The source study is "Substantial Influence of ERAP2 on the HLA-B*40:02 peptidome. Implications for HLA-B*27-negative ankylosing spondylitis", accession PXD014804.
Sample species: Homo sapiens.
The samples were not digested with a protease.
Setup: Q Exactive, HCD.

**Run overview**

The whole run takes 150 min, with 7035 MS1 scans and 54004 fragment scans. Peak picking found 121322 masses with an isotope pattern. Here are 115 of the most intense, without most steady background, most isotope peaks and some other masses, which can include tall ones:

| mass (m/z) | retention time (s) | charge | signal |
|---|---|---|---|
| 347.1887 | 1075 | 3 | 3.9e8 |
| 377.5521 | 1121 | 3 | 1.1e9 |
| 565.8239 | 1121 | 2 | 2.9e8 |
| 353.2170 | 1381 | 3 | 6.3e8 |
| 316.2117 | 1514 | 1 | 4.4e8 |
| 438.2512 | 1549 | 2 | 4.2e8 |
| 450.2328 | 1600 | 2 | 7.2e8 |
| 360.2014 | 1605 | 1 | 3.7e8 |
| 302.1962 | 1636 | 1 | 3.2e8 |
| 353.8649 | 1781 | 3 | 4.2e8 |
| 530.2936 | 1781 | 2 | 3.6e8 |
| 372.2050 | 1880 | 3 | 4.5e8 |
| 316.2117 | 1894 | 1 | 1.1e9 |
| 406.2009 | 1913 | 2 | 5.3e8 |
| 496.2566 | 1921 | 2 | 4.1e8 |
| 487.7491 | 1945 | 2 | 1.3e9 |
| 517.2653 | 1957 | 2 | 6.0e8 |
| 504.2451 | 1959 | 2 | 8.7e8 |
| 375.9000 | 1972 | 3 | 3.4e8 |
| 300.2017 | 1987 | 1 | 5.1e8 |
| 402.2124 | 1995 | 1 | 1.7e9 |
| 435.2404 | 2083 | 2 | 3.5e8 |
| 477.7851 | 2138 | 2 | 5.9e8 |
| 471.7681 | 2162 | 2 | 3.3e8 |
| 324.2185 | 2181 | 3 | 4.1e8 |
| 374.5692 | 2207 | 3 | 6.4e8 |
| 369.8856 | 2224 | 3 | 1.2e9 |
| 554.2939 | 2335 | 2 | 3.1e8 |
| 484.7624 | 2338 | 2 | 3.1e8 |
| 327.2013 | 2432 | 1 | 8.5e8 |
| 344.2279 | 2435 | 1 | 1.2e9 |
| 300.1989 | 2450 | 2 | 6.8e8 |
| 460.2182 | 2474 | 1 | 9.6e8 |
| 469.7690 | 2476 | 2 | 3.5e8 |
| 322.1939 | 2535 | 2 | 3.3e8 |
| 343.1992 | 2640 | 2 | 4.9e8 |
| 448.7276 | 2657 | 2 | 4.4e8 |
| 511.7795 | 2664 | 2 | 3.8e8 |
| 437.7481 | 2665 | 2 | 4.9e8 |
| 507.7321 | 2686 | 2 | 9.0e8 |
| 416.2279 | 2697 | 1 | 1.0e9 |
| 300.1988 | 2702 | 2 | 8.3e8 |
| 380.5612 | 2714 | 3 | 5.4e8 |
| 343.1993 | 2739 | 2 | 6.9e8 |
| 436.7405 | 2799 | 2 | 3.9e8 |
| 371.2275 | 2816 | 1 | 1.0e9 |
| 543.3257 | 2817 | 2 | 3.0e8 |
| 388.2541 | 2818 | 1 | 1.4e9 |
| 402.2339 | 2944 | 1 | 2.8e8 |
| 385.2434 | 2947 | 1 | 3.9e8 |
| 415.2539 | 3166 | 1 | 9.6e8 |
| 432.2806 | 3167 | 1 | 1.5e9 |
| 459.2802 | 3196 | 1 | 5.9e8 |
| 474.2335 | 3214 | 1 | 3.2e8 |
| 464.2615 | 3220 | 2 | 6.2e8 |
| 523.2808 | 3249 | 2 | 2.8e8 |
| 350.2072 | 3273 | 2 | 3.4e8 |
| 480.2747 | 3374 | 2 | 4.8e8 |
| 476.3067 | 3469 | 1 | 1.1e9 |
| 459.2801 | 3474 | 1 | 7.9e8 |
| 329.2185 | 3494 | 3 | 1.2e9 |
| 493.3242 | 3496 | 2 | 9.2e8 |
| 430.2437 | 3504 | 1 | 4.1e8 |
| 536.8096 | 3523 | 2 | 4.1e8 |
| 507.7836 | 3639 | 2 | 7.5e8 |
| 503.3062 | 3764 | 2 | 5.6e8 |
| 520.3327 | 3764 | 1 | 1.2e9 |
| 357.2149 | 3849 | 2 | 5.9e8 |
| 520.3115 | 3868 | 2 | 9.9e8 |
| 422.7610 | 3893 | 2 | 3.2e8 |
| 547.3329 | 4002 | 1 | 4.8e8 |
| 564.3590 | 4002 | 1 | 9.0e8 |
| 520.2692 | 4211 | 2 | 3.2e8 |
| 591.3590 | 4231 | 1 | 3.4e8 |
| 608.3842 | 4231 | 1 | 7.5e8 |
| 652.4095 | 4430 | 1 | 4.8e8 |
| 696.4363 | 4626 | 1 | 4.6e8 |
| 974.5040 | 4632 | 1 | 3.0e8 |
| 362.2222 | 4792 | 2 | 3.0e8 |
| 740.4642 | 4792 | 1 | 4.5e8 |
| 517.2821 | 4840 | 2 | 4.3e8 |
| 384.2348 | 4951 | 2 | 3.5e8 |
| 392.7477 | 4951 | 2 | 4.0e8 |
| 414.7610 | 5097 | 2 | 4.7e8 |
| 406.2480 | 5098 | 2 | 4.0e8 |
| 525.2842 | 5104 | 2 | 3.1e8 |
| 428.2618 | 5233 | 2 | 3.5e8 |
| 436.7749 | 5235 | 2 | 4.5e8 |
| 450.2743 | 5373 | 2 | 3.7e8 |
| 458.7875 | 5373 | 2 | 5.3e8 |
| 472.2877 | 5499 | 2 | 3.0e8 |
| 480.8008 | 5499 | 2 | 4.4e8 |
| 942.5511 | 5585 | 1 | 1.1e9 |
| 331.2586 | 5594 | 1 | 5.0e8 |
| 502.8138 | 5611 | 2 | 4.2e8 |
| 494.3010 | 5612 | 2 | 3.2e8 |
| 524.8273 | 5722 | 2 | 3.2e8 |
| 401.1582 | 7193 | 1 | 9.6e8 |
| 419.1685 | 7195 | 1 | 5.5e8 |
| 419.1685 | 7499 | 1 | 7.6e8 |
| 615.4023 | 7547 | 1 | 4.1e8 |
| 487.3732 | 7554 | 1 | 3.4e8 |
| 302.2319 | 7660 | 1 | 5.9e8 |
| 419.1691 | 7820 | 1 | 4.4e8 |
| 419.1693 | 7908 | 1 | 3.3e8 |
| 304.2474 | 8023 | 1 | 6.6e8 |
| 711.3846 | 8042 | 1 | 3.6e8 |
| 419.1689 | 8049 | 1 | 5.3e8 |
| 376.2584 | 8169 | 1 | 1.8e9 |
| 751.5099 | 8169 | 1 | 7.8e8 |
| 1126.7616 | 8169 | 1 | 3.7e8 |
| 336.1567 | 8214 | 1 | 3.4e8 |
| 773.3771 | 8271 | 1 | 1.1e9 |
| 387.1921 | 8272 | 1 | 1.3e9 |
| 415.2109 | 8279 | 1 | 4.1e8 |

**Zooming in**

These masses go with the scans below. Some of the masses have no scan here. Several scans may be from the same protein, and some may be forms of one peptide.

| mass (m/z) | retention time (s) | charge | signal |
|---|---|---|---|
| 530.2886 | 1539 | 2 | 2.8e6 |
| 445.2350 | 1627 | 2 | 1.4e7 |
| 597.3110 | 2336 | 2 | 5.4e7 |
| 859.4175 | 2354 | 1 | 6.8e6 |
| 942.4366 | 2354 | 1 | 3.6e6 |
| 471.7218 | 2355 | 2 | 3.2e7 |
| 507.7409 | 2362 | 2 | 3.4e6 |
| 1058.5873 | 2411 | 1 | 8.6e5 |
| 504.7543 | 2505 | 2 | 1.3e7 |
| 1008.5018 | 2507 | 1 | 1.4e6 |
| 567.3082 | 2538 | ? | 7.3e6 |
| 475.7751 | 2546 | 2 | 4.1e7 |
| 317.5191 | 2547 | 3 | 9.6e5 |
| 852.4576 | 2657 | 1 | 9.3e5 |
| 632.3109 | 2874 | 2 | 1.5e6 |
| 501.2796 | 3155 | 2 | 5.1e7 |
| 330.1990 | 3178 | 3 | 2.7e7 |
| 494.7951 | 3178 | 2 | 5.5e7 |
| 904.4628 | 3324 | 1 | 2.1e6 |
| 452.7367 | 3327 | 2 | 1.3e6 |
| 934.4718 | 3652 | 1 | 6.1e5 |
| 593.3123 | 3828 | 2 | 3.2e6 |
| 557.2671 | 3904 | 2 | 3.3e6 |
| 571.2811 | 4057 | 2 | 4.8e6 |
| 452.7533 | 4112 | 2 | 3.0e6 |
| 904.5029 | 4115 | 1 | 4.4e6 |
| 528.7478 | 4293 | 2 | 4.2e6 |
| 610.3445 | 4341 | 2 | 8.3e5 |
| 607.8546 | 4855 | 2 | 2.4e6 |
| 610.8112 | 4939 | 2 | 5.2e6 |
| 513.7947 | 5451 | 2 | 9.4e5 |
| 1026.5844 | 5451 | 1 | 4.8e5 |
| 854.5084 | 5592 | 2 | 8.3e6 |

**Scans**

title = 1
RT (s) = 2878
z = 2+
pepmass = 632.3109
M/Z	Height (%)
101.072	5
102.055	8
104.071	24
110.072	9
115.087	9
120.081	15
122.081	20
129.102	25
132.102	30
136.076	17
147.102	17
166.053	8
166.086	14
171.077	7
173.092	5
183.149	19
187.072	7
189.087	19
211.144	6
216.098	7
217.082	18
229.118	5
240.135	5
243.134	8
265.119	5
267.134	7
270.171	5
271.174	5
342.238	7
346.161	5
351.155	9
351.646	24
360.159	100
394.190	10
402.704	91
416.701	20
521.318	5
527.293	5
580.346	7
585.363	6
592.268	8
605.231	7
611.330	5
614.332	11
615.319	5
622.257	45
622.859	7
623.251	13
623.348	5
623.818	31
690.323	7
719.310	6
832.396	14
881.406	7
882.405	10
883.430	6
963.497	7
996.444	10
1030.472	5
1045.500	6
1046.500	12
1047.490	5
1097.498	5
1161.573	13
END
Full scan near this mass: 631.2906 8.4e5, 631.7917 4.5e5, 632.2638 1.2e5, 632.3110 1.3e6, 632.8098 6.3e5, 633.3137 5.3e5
Likeliest peptide: not identified

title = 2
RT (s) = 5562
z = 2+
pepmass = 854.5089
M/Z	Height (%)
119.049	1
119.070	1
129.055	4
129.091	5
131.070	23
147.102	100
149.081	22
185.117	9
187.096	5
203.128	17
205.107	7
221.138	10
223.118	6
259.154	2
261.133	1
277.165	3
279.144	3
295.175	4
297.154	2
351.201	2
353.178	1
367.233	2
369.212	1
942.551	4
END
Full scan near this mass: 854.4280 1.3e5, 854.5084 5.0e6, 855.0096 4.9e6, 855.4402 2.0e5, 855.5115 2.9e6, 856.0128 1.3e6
Likeliest peptide: unidentified

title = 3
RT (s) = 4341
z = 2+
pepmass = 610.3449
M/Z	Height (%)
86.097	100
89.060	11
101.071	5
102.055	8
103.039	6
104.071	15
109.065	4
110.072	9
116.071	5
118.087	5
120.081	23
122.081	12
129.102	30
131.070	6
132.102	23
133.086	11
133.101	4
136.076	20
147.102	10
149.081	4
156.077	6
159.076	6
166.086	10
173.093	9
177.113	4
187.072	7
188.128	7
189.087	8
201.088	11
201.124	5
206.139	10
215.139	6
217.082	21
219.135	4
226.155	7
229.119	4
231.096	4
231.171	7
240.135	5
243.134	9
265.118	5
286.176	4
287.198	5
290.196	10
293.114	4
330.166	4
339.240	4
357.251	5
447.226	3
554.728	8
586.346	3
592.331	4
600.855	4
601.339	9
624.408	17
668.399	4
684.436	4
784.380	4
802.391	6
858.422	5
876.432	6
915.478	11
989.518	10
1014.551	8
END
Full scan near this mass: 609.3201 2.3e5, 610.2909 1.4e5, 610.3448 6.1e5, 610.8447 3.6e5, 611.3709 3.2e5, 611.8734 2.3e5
Likeliest peptide: unknown

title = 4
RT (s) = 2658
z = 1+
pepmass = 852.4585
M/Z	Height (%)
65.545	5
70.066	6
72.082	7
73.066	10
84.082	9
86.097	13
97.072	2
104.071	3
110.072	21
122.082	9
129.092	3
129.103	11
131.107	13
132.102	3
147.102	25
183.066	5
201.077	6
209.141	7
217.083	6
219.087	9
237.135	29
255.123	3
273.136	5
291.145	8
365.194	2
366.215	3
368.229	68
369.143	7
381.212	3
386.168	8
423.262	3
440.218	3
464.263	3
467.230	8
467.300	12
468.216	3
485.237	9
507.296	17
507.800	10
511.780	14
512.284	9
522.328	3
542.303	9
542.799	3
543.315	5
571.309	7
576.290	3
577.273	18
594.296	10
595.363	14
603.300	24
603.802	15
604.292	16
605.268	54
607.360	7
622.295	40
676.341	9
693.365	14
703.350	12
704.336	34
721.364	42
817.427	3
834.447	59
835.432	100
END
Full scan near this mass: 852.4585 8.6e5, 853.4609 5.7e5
Likeliest peptide: QEQVHVL, possible; alternatively QEGAVHVL, unlikely
More than one sequence is compatible with the scan.
Matched peaks (first sequence): 132.102 y(1), 368.229 y(3), 467.300 y(4), 595.363 y(5), 386.168 b(3), 485.237 b(4), 622.295 b(5), 721.364 b(6), 467.230 b(4)-H2O, 468.216 b(4)-NH3, 604.292 b(5)-H2O, 605.268 b(5)-NH3, 703.350 b(6)-H2O, 704.336 b(6)-NH3, 594.296 a(5), 693.365 a(6), 834.447 p-H2O, 835.432 p-NH3, 209.141 VH-CO internal, 237.135 VH internal, 365.194 QVH internal, 464.263 QVHV internal, 72.082 V immonium, 86.097 L/I immonium, 110.072 H immonium

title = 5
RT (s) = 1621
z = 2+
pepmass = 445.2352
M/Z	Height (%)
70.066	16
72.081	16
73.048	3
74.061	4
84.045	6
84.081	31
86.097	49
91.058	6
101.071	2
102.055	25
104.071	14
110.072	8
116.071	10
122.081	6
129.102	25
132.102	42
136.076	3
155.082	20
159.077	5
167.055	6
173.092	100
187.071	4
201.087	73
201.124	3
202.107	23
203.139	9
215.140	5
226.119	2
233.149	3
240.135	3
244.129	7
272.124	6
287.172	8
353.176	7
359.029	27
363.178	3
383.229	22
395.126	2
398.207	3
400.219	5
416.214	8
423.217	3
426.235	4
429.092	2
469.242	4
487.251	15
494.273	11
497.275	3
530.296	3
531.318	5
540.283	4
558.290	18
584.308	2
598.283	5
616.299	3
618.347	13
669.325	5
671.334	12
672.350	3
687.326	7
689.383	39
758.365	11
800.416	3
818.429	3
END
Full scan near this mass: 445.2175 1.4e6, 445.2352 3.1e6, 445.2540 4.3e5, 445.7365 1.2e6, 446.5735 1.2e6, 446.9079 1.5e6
Likeliest peptide: AEASKEAAL, confident
Matched peaks: 132.102 y(1), 203.139 y(2), 531.318 y(5), 618.347 y(6), 689.383 y(7), 818.429 y(8), 201.087 b(2), 272.124 b(3), 487.251 b(5), 244.129 b(5)++, 616.299 b(6), 687.326 b(7), 758.365 b(8), 672.350 y(7)-NH3, 800.416 y(8)-H2O, 469.242 b(5)-H2O, 598.283 b(6)-H2O, 669.325 b(7)-H2O, 173.092 a(2), 159.077 AS internal, 287.172 ASK internal, 400.219 KEAA internal, 416.214 EASK internal, 84.045 E-H2O immonium, 84.081 K-NH3 immonium, 86.097 L/I immonium, 102.055 E immonium

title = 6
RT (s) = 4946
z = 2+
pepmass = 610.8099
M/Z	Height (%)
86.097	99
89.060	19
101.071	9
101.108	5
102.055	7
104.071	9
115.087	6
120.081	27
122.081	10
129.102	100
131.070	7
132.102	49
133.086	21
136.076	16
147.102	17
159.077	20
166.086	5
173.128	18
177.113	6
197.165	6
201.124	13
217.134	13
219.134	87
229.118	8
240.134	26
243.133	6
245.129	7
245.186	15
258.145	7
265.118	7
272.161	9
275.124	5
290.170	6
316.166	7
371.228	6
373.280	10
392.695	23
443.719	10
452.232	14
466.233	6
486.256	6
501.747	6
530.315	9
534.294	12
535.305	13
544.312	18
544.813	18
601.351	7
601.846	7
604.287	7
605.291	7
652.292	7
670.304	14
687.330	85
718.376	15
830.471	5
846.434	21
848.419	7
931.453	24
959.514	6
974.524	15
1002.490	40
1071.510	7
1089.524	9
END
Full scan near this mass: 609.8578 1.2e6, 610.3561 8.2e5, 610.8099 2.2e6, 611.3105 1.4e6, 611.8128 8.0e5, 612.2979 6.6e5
Likeliest peptide: KELDSNPFASL, confident
Matched peaks: 132.102 y(1), 219.134 y(2), 290.170 y(3), 534.294 y(5), 258.145 b(2), 371.228 b(3), 486.256 b(4), 687.330 b(6), 392.695 b(7)++, 931.453 b(8), 466.233 b(8)++, 1002.490 b(9), 501.747 b(9)++, 1089.524 b(10), 201.124 y(2)-H2O, 272.161 y(3)-H2O, 240.134 b(2)-H2O, 670.304 b(6)-NH3, 1071.510 b(10)-H2O, 101.108 a(1), 159.077 AS internal, 217.134 PF-CO internal, 229.118 LD internal, 243.133 EL internal, 245.129 PF internal, 316.166 PFA internal, 86.097 L/I immonium, 102.055 E immonium, 120.081 F immonium
Probable co-eluting peptide: KEAEFLQKLL (2+), giving 245.186 y(2), 373.280 y(3), 605.291 b(5), 718.376 b(6), 846.434 b(7), 974.524 b(8)

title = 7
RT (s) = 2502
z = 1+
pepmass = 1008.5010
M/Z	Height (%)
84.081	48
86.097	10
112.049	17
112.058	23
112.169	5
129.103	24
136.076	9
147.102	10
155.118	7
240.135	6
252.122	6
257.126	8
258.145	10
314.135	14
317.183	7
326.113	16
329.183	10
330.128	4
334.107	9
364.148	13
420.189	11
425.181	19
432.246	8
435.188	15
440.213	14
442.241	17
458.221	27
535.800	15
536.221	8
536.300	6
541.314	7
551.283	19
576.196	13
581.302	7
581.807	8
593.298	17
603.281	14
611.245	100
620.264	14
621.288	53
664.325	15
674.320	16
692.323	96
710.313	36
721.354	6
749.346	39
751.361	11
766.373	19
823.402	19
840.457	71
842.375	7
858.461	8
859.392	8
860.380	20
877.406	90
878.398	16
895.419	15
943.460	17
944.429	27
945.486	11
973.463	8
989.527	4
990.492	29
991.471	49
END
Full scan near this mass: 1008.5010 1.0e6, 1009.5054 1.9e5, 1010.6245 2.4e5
Likeliest peptide: KEAEYAGQL, confident
Matched peaks: 317.183 y(3), 551.283 y(5), 751.361 y(7), 258.145 b(2), 329.183 b(3), 458.221 b(4), 621.288 b(5), 692.323 b(6), 749.346 b(7), 877.406 b(8), 440.213 b(4)-H2O, 603.281 b(5)-H2O, 674.320 b(6)-H2O, 859.392 b(8)-H2O, 860.380 b(8)-NH3, 664.325 a(6), 721.354 a(7), 990.492 p-H2O, 991.471 p-NH3, 257.126 AGQ internal, 330.128 EAE internal, 364.148 AEY internal, 420.189 YAGQ internal, 435.188 AEYA internal, 84.081 K-NH3 immonium, 86.097 L/I immonium, 136.076 Y immonium

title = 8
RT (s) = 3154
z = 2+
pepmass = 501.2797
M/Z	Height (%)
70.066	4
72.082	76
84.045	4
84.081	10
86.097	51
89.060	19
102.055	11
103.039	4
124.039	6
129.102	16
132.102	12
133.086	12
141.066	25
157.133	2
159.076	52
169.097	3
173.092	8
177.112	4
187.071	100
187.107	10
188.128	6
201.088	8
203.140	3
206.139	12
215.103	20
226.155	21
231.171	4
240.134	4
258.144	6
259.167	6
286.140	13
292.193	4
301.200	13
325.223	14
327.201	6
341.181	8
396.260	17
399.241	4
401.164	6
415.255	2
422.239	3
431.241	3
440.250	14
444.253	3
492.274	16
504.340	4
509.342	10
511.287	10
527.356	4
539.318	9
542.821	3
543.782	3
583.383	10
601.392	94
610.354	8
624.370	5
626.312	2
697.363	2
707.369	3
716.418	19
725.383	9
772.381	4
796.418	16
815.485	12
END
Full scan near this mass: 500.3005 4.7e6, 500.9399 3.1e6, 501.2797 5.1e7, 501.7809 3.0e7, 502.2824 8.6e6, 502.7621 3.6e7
Likeliest peptide: none found

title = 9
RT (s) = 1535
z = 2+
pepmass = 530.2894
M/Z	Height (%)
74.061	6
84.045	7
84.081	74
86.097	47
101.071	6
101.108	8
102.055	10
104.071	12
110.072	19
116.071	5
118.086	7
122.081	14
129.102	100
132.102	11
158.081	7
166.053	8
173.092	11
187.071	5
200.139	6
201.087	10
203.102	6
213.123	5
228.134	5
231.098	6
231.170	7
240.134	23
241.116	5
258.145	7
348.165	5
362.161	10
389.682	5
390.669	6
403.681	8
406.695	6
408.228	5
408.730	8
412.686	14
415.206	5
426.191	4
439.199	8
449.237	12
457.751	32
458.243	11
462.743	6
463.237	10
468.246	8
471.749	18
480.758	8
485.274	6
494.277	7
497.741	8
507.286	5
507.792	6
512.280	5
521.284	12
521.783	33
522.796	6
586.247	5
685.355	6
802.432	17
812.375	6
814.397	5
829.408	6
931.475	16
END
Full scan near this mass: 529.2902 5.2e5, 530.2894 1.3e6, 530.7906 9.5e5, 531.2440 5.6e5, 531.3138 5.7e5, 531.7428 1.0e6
Likeliest peptide: KEAEKENLV, confident
Matched peaks: 118.086 y(1), 231.170 y(2), 802.432 y(7), 931.475 y(8), 258.145 b(2), 829.408 b(7), 415.206 b(7)++, 471.749 b(8)++, 240.134 b(2)-H2O, 241.116 b(2)-NH3, 812.375 b(7)-NH3, 406.695 b(7)-NH3++, 462.743 b(8)-H2O++, 463.237 b(8)-NH3++, 101.108 a(1), 521.284 p-H2O++, 485.274 KENL internal, 84.045 E-H2O immonium, 84.081 K-NH3 immonium, 86.097 L/I immonium, 102.055 E immonium

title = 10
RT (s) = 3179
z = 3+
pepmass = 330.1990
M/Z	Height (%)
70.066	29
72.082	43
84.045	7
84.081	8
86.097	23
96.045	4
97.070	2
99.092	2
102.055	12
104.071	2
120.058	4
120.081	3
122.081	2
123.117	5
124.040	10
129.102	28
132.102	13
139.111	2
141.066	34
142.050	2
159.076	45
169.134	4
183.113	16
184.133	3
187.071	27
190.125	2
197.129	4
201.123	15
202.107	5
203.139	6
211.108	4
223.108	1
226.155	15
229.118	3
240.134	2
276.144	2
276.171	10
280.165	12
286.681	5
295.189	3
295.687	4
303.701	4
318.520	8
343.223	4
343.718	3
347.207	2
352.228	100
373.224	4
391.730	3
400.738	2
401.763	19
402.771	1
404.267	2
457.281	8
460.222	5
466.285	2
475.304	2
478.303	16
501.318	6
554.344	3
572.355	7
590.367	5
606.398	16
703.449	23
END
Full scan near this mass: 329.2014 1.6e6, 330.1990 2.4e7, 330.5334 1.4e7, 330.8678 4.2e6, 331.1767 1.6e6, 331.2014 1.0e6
Likeliest peptide: GEVPKFKAL, confident
Matched peaks: 132.102 y(1), 203.139 y(2), 478.303 y(4), 606.398 y(5), 303.701 y(5)++, 703.449 y(6), 352.228 y(6)++, 401.763 y(7)++, 466.285 y(8)++, 187.071 b(2), 295.189 y(5)-NH3++, 343.718 y(6)-NH3++, 457.281 y(8)-H2O++, 159.076 a(2), 169.134 VP-CO internal, 197.129 VP internal, 201.123 EV-CO internal, 211.108 EV-H2O internal, 226.155 PK internal, 229.118 EV internal, 276.171 KF internal, 347.207 FKA internal, 373.224 PKF internal, 404.267 KFK internal, 475.304 KFKA internal, 501.318 PKFK internal, 572.355 PKFKA internal, 70.066 P immonium, 72.082 V immonium, 84.045 E-H2O immonium, 84.081 K-NH3 immonium, 86.097 L/I immonium, 102.055 E immonium, 120.081 F immonium

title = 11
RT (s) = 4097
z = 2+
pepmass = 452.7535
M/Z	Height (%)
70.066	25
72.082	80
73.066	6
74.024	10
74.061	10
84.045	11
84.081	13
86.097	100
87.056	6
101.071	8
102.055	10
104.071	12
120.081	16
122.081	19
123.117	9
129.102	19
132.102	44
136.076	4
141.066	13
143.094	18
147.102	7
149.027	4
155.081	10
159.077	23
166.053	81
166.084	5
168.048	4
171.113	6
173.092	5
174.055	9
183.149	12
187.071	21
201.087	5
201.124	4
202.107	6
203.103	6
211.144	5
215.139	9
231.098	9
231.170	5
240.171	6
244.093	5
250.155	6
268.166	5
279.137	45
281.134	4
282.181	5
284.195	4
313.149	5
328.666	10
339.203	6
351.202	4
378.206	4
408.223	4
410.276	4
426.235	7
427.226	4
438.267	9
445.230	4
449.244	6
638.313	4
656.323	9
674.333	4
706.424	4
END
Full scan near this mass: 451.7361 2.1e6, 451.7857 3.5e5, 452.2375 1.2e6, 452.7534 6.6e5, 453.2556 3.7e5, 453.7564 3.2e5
Likeliest peptide: TELTQTVL, probable
Matched peaks: 132.102 y(1), 231.170 y(2), 231.098 b(2), 445.230 b(4), 674.333 b(6), 656.323 b(6)-H2O, 74.061 a(1), 203.103 a(2), 72.082 V immonium, 84.045 E-H2O immonium, 86.097 L/I immonium, 101.071 Q immonium, 102.055 E immonium

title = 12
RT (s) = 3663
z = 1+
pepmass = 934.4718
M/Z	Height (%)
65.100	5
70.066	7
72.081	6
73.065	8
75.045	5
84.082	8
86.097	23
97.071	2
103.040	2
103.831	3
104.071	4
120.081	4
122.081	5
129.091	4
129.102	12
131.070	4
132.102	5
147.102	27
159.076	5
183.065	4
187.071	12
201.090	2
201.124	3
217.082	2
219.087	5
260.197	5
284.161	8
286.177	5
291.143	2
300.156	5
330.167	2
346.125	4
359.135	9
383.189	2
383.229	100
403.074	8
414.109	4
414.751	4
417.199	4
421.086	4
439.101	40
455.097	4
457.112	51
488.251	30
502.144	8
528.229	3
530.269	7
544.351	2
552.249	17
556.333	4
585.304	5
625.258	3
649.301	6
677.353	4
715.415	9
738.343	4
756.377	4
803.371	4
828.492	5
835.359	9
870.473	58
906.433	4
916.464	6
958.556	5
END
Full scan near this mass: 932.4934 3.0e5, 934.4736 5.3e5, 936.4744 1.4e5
Likeliest peptide: KEFM[Oxidation]PPGL, confident
Matched peaks: 132.102 y(1), 286.177 y(3), 383.229 y(4), 530.269 y(5), 552.249 b(4), 649.301 b(5), 803.371 b(7), 488.251 b(4)-CH4SO, 585.304 b(5)-CH4SO, 870.473 p-CH4SO, 916.464 p-H2O, 70.066 P immonium, 84.082 K-NH3 immonium, 86.097 L/I immonium, 120.081 F immonium

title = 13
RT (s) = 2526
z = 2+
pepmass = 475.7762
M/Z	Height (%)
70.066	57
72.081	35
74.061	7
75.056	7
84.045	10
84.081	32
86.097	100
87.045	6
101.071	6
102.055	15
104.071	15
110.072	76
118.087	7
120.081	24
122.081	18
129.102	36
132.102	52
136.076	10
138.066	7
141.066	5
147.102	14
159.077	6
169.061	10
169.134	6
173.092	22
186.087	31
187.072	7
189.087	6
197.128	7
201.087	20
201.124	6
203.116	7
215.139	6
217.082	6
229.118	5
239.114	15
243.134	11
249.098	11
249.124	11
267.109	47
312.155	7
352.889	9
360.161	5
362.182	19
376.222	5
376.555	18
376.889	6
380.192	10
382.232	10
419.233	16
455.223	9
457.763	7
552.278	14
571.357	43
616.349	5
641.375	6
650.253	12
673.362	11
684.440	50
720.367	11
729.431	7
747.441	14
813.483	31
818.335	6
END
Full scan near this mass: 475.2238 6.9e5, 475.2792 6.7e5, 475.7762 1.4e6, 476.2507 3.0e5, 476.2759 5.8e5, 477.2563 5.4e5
Likeliest peptide: HELPVRSI, confident
Matched peaks: 132.102 y(1), 571.357 y(5), 684.440 y(6), 813.483 y(7), 267.109 b(2), 380.192 b(3), 201.124 y(2)-H2O, 249.098 b(2)-H2O, 362.182 b(3)-H2O, 239.114 a(2), 169.134 PV-CO internal, 197.128 PV internal, 215.139 EL-CO internal, 243.134 EL internal, 70.066 P immonium, 72.081 V immonium, 84.045 E-H2O immonium, 86.097 L/I immonium, 102.055 E immonium, 110.072 H immonium

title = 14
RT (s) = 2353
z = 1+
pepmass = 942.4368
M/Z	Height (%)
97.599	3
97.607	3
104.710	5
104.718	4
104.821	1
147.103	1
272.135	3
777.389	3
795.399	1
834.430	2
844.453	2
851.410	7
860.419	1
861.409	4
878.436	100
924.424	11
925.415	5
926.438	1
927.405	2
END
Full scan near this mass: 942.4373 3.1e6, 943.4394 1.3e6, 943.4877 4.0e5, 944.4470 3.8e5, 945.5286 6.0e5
Likeliest peptide: RDFTVSAM[Oxidation], probable
Matched peaks: 272.135 b(2), 777.389 b(7), 878.436 p-CH4SO, 924.424 p-H2O, 925.415 p-NH3

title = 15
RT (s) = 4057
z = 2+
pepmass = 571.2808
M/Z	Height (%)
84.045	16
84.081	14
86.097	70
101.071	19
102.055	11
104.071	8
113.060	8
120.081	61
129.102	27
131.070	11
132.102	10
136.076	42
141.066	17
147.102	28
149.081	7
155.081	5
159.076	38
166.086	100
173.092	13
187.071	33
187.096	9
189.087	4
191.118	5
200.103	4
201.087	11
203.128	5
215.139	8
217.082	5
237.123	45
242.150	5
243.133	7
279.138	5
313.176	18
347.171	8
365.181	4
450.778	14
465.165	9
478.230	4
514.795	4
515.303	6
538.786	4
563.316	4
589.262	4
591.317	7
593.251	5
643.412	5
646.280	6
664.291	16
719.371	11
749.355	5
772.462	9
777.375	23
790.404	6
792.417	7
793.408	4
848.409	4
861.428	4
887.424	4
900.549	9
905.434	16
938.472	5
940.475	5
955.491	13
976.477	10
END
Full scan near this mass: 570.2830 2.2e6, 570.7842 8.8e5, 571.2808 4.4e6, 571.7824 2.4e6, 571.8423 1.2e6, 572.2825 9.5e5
Likeliest peptide: GEYDKAIQAF, confident
Matched peaks: 166.086 y(1), 237.123 y(2), 365.181 y(3), 792.417 y(7), 955.491 y(8), 187.071 b(2), 465.165 b(4), 593.251 b(5), 664.291 b(6), 777.375 b(7), 905.434 b(8), 976.477 b(9), 347.171 y(3)-H2O, 938.472 y(8)-NH3, 646.280 b(6)-H2O, 887.424 b(8)-H2O, 159.076 a(2), 200.103 QA internal, 242.150 IQ internal, 478.230 YDKA internal, 84.045 E-H2O immonium, 84.081 K-NH3 immonium, 86.097 L/I immonium, 101.071 Q immonium, 102.055 E immonium, 120.081 F immonium, 136.076 Y immonium

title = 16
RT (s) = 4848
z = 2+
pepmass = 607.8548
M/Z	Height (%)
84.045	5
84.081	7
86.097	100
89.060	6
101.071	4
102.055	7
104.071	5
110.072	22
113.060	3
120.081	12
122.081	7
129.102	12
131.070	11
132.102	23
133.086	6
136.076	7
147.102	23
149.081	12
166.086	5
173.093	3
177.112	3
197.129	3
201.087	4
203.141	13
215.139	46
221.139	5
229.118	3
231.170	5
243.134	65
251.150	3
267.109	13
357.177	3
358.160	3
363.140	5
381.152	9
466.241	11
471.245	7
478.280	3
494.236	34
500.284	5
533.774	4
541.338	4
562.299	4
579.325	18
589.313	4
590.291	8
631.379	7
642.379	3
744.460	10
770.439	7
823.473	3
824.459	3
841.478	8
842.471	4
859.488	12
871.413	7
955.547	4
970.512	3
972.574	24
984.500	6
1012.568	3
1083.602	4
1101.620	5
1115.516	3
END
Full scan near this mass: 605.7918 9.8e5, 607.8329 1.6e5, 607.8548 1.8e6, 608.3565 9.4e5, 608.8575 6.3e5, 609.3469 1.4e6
Likeliest peptide: IELDLKATQAL, confident
Matched peaks: 132.102 y(1), 203.141 y(2), 631.379 y(6), 744.460 y(7), 859.488 y(8), 972.574 y(9), 1101.620 y(10), 243.134 b(2), 471.245 b(4), 1012.568 b(9), 1083.602 b(10), 841.478 y(8)-H2O, 955.547 y(9)-NH3, 478.280 y(9)-NH3++, 215.139 a(2), 173.093 AT internal, 229.118 LD internal, 358.160 ELD internal, 84.045 E-H2O immonium, 84.081 K-NH3 immonium, 86.097 L/I immonium, 101.071 Q immonium, 102.055 E immonium

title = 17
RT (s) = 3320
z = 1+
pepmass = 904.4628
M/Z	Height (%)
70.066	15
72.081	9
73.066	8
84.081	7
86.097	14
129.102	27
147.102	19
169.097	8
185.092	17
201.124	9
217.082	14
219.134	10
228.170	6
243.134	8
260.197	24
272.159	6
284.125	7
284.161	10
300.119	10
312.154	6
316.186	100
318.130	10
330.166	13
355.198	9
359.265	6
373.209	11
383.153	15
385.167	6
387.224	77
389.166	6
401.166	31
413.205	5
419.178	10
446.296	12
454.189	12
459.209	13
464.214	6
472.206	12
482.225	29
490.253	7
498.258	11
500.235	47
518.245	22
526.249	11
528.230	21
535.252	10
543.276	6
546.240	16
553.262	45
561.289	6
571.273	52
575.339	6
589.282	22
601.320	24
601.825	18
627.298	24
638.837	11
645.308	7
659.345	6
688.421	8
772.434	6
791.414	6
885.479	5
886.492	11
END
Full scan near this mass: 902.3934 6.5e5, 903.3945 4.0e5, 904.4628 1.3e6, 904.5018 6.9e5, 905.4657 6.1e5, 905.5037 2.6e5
Likeliest peptide: SETTVAPSL, confident
Matched peaks: 219.134 y(2), 316.186 y(3), 387.224 y(4), 217.082 b(2), 318.130 b(3), 419.178 b(4), 518.245 b(5), 589.282 b(6), 201.124 y(2)-H2O, 401.166 b(4)-H2O, 500.235 b(5)-H2O, 571.273 b(6)-H2O, 490.253 a(5), 561.289 a(6), 169.097 AP internal, 185.092 PS internal, 272.159 TVA internal, 355.198 VAPS internal, 373.209 TTVA internal, 70.066 P immonium, 72.081 V immonium, 86.097 L/I immonium

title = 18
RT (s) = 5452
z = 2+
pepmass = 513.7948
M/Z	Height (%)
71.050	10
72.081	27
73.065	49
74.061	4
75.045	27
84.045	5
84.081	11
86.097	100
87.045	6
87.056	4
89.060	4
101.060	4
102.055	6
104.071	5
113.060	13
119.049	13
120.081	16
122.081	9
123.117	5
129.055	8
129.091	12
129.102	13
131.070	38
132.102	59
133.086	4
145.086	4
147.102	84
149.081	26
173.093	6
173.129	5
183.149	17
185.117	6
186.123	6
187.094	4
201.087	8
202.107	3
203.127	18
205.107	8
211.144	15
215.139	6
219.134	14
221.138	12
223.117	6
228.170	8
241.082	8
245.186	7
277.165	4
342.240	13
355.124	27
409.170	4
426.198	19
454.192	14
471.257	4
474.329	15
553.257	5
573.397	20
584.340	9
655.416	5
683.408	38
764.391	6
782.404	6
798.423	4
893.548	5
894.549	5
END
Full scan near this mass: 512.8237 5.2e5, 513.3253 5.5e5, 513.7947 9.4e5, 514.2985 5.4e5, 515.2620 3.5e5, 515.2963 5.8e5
Likeliest peptide: [Gln->pyro-Glu]-QENVVKTLL, confident
Matched peaks: 132.102 y(1), 245.186 y(2), 474.329 y(4), 573.397 y(5), 241.082 b(2), 355.124 b(3), 454.192 b(4), 553.257 b(5), 782.404 b(7), 764.391 b(7)-H2O, 84.045 a(1), 426.198 a(4), 72.081 V immonium, 74.061 T immonium, 84.081 K-NH3 immonium, 86.097 L/I immonium, 87.056 N immonium, 102.055 E immonium
Probable co-eluting peptide: KDNLIVPIL (2+), giving 342.240 y(3), 471.257 b(4), 584.340 b(5), 683.408 b(6), 893.548 b(8)

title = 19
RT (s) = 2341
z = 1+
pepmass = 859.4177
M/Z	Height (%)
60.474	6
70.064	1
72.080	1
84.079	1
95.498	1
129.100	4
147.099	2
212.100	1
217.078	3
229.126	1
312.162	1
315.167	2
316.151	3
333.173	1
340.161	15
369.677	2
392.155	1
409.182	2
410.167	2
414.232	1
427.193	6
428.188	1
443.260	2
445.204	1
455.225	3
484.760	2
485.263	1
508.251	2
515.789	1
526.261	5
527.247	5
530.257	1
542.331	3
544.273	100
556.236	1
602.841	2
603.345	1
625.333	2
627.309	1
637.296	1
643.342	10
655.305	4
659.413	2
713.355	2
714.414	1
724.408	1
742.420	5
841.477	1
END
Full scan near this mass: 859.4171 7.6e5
Likeliest peptide: SEVPGGQSV, likely; alternatively SEVPNGKE, unlikely
More than one sequence is compatible with the scan.
Matched peaks (first sequence): 333.173 y(3), 544.273 y(6), 643.342 y(7), 316.151 b(3), 527.247 b(6), 655.305 b(7), 315.167 y(3)-H2O, 526.261 y(6)-H2O, 625.333 y(7)-H2O, 637.296 b(7)-H2O, 627.309 a(7), 340.161 PGGQ internal, 427.193 PGGQS internal, 70.064 P immonium, 72.080 V immonium

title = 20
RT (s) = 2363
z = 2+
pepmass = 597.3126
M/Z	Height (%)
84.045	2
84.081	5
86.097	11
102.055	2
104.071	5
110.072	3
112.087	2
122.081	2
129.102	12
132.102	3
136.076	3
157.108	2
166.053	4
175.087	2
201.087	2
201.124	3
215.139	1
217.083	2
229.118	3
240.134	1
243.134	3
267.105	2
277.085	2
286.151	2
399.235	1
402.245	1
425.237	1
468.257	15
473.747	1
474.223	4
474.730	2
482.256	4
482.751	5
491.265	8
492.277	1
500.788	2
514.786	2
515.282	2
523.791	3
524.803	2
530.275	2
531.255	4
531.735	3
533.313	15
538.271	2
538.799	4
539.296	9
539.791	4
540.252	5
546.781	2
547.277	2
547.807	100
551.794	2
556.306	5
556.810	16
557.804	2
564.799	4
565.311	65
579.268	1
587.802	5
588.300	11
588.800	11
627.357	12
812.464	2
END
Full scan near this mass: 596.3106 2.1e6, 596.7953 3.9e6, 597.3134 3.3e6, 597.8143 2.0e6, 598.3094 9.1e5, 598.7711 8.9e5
Likeliest peptide: KEEELYRNL, likely
Matched peaks: 132.102 y(1), 402.245 y(3), 565.311 y(4), 229.118 y(2)-NH3, 240.134 b(2)-H2O, 588.300 p-H2O++, 588.800 p-NH3++, 84.045 E-H2O immonium, 84.081 K-NH3 immonium, 86.097 L/I immonium, 102.055 E immonium, 112.087 R-NH3 immonium, 136.076 Y immonium

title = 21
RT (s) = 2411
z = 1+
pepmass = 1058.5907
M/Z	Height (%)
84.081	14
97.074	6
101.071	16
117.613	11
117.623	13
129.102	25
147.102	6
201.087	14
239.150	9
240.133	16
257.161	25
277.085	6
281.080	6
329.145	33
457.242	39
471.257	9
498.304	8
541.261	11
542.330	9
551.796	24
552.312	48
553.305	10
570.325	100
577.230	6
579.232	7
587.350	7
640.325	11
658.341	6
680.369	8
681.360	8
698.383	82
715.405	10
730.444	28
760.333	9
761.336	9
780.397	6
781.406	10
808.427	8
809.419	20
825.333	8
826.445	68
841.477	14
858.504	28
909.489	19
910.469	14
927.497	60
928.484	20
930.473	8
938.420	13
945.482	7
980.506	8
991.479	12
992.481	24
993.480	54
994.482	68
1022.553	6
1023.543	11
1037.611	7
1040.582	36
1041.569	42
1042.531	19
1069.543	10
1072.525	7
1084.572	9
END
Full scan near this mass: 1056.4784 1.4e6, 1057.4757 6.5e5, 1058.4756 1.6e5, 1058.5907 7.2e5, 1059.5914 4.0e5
Likeliest peptide: AEQKLQQTL, probable
Matched peaks: 730.444 y(6), 858.504 y(7), 201.087 b(2), 329.145 b(3), 457.242 b(4), 570.325 b(5), 698.383 b(6), 826.445 b(7), 927.497 b(8), 471.257 y(4)-H2O, 841.477 y(7)-NH3, 552.312 b(5)-H2O, 553.305 b(5)-NH3, 680.369 b(6)-H2O, 681.360 b(6)-NH3, 808.427 b(7)-H2O, 809.419 b(7)-NH3, 909.489 b(8)-H2O, 910.469 b(8)-NH3, 542.330 a(5), 1040.582 p-H2O, 1041.569 p-NH3, 257.161 QK internal, 498.304 QKLQ internal, 84.081 K-NH3 immonium, 101.071 Q immonium

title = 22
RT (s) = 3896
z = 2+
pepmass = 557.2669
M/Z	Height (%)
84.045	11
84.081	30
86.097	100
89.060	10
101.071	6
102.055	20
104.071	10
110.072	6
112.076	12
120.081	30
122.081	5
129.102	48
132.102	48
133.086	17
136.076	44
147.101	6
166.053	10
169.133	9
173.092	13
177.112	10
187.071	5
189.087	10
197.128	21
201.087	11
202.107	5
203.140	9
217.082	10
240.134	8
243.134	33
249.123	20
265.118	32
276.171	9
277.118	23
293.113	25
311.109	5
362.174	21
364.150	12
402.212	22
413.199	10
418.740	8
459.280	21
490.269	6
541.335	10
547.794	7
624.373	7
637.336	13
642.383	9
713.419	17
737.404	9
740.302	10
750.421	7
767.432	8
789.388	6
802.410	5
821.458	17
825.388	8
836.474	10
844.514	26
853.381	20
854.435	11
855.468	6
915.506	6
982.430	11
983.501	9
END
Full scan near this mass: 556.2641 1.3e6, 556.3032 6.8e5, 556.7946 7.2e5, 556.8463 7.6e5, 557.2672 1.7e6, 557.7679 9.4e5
Likeliest peptide: SEM[Oxidation]RYGIEI, confident
Matched peaks: 132.102 y(1), 750.421 y(6), 217.082 b(2), 740.302 b(6), 853.381 b(7), 982.430 b(8), 243.134 y(2)-H2O, 789.388 b(7)-CH4SO, 189.087 a(2), 825.388 a(7), 84.045 E-H2O immonium, 86.097 L/I immonium, 102.055 E immonium, 136.076 Y immonium
Probable co-eluting peptide: YEAIFKPVM[Oxidation] (2+), giving 166.053 y(1), 293.113 b(2), 362.174 y(3), 364.150 b(3), 490.269 y(4), 637.336 y(5), 821.458 y(7)

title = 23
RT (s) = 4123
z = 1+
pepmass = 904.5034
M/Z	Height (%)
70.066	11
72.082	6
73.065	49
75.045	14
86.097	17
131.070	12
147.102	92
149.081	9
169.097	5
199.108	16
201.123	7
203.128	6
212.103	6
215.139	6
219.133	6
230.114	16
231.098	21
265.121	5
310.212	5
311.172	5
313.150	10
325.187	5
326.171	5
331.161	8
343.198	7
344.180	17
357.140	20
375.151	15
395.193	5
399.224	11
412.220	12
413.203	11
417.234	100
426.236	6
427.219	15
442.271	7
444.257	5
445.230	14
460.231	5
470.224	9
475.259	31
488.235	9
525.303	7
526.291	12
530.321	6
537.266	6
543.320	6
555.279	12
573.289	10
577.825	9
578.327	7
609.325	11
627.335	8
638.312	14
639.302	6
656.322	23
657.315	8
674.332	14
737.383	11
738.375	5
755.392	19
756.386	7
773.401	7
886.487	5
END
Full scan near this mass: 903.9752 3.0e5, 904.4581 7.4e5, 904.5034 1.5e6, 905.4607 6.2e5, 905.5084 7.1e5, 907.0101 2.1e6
The same neutral mass as scan 11, at another charge and at about the same time. The peaks in common include scan 11's b(2), b(4) and b(6).
Likeliest peptide: TELTQTVL, confident
Matched peaks: 231.098 b(2), 344.180 b(3), 445.230 b(4), 573.289 b(5), 674.332 b(6), 773.401 b(7), 442.271 y(4)-H2O, 543.320 y(5)-H2O, 427.219 b(4)-H2O, 555.279 b(5)-H2O, 656.322 b(6)-H2O, 657.315 b(6)-NH3, 755.392 b(7)-H2O, 756.386 b(7)-NH3, 417.234 a(4), 886.487 p-H2O, 313.150 TQT-H2O internal, 325.187 LTQ-H2O internal, 331.161 TQT internal, 343.198 LTQ internal, 72.082 V immonium, 86.097 L/I immonium

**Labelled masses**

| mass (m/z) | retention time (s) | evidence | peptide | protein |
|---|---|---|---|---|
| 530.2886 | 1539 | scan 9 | KEAEKENLV | TPX2 |
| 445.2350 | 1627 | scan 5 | AEASKEAAL | HAUS8 |
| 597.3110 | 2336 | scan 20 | KEEELYRNL (uncertain) | FAM161A, if the peptide is right |
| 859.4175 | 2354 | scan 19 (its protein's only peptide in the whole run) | SEVPGGQSV (uncertain) | FAM13B, if the peptide is right (rests on one peptide) |
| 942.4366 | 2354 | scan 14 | RDFTVSAM[Oxidation] | EIF4A1 |
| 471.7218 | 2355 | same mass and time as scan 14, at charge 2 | RDFTVSAM[Oxidation] | EIF4A1 |
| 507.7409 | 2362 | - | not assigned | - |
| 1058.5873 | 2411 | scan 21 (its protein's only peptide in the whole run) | AEQKLQQTL | PPFIA1 (rests on one peptide) |
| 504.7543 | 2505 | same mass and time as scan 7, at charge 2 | KEAEYAGQL | SKIL |
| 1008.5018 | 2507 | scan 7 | KEAEYAGQL | SKIL |
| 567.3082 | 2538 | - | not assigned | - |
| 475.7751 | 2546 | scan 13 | HELPVRSI | HAUS8 |
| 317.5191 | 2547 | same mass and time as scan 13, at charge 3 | HELPVRSI | HAUS8 |
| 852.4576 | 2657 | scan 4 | QEQVHVL (uncertain) | - |
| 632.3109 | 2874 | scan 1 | not assigned | - |
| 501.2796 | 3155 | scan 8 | not assigned | - |
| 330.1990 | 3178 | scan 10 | GEVPKFKAL | TPX2 |
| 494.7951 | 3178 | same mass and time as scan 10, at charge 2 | GEVPKFKAL | TPX2 |
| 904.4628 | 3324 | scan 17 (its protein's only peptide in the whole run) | SETTVAPSL | RTTN (rests on one peptide) |
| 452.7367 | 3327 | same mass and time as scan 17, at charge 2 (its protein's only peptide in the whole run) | SETTVAPSL | RTTN (rests on one peptide) |
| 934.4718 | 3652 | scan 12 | KEFM[Oxidation]PPGL | SARS1 |
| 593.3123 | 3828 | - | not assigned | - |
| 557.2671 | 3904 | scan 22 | SEM[Oxidation]RYGIEI | OS9 |
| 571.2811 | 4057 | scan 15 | GEYDKAIQAF | SKIC3 |
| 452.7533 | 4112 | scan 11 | TELTQTVL | SKIL |
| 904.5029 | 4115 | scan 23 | TELTQTVL | SKIL |
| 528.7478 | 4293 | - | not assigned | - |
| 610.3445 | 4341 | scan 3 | not assigned | - |
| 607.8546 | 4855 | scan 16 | IELDLKATQAL | EIF4A1 |
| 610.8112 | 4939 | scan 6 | KELDSNPFASL | PNPO |
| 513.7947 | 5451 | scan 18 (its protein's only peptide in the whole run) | [Gln->pyro-Glu]-QENVVKTLL | CCNE1 (rests on one peptide) |
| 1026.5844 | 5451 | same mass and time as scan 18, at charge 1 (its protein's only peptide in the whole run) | [Gln->pyro-Glu]-QENVVKTLL | CCNE1 (rests on one peptide) |
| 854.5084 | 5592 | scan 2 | not assigned | - |

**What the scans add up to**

- Scans 5 and 13: 2 peptides of HAUS augmin-like complex subunit 8 (HAUS8, Q9BT25). These scans cover residues 245-252 and 320-328 of its 410 residues.
- Scans 7, 11 and 23: 2 peptides of Ski-like protein (SKIL, P12757). These scans cover residues 142-149 and 625-633 of its 684 residues.
- Scans 9 and 10: 2 peptides of Targeting protein for Xklp2 (TPX2, Q9ULW0). These scans cover residues 83-91 and 561-569 of its 747 residues.
- Scans 14 and 16: 2 peptides of Eukaryotic initiation factor 4A-I (EIF4A1, P60842). These scans cover residues 94-104 and 295-302 of its 406 residues.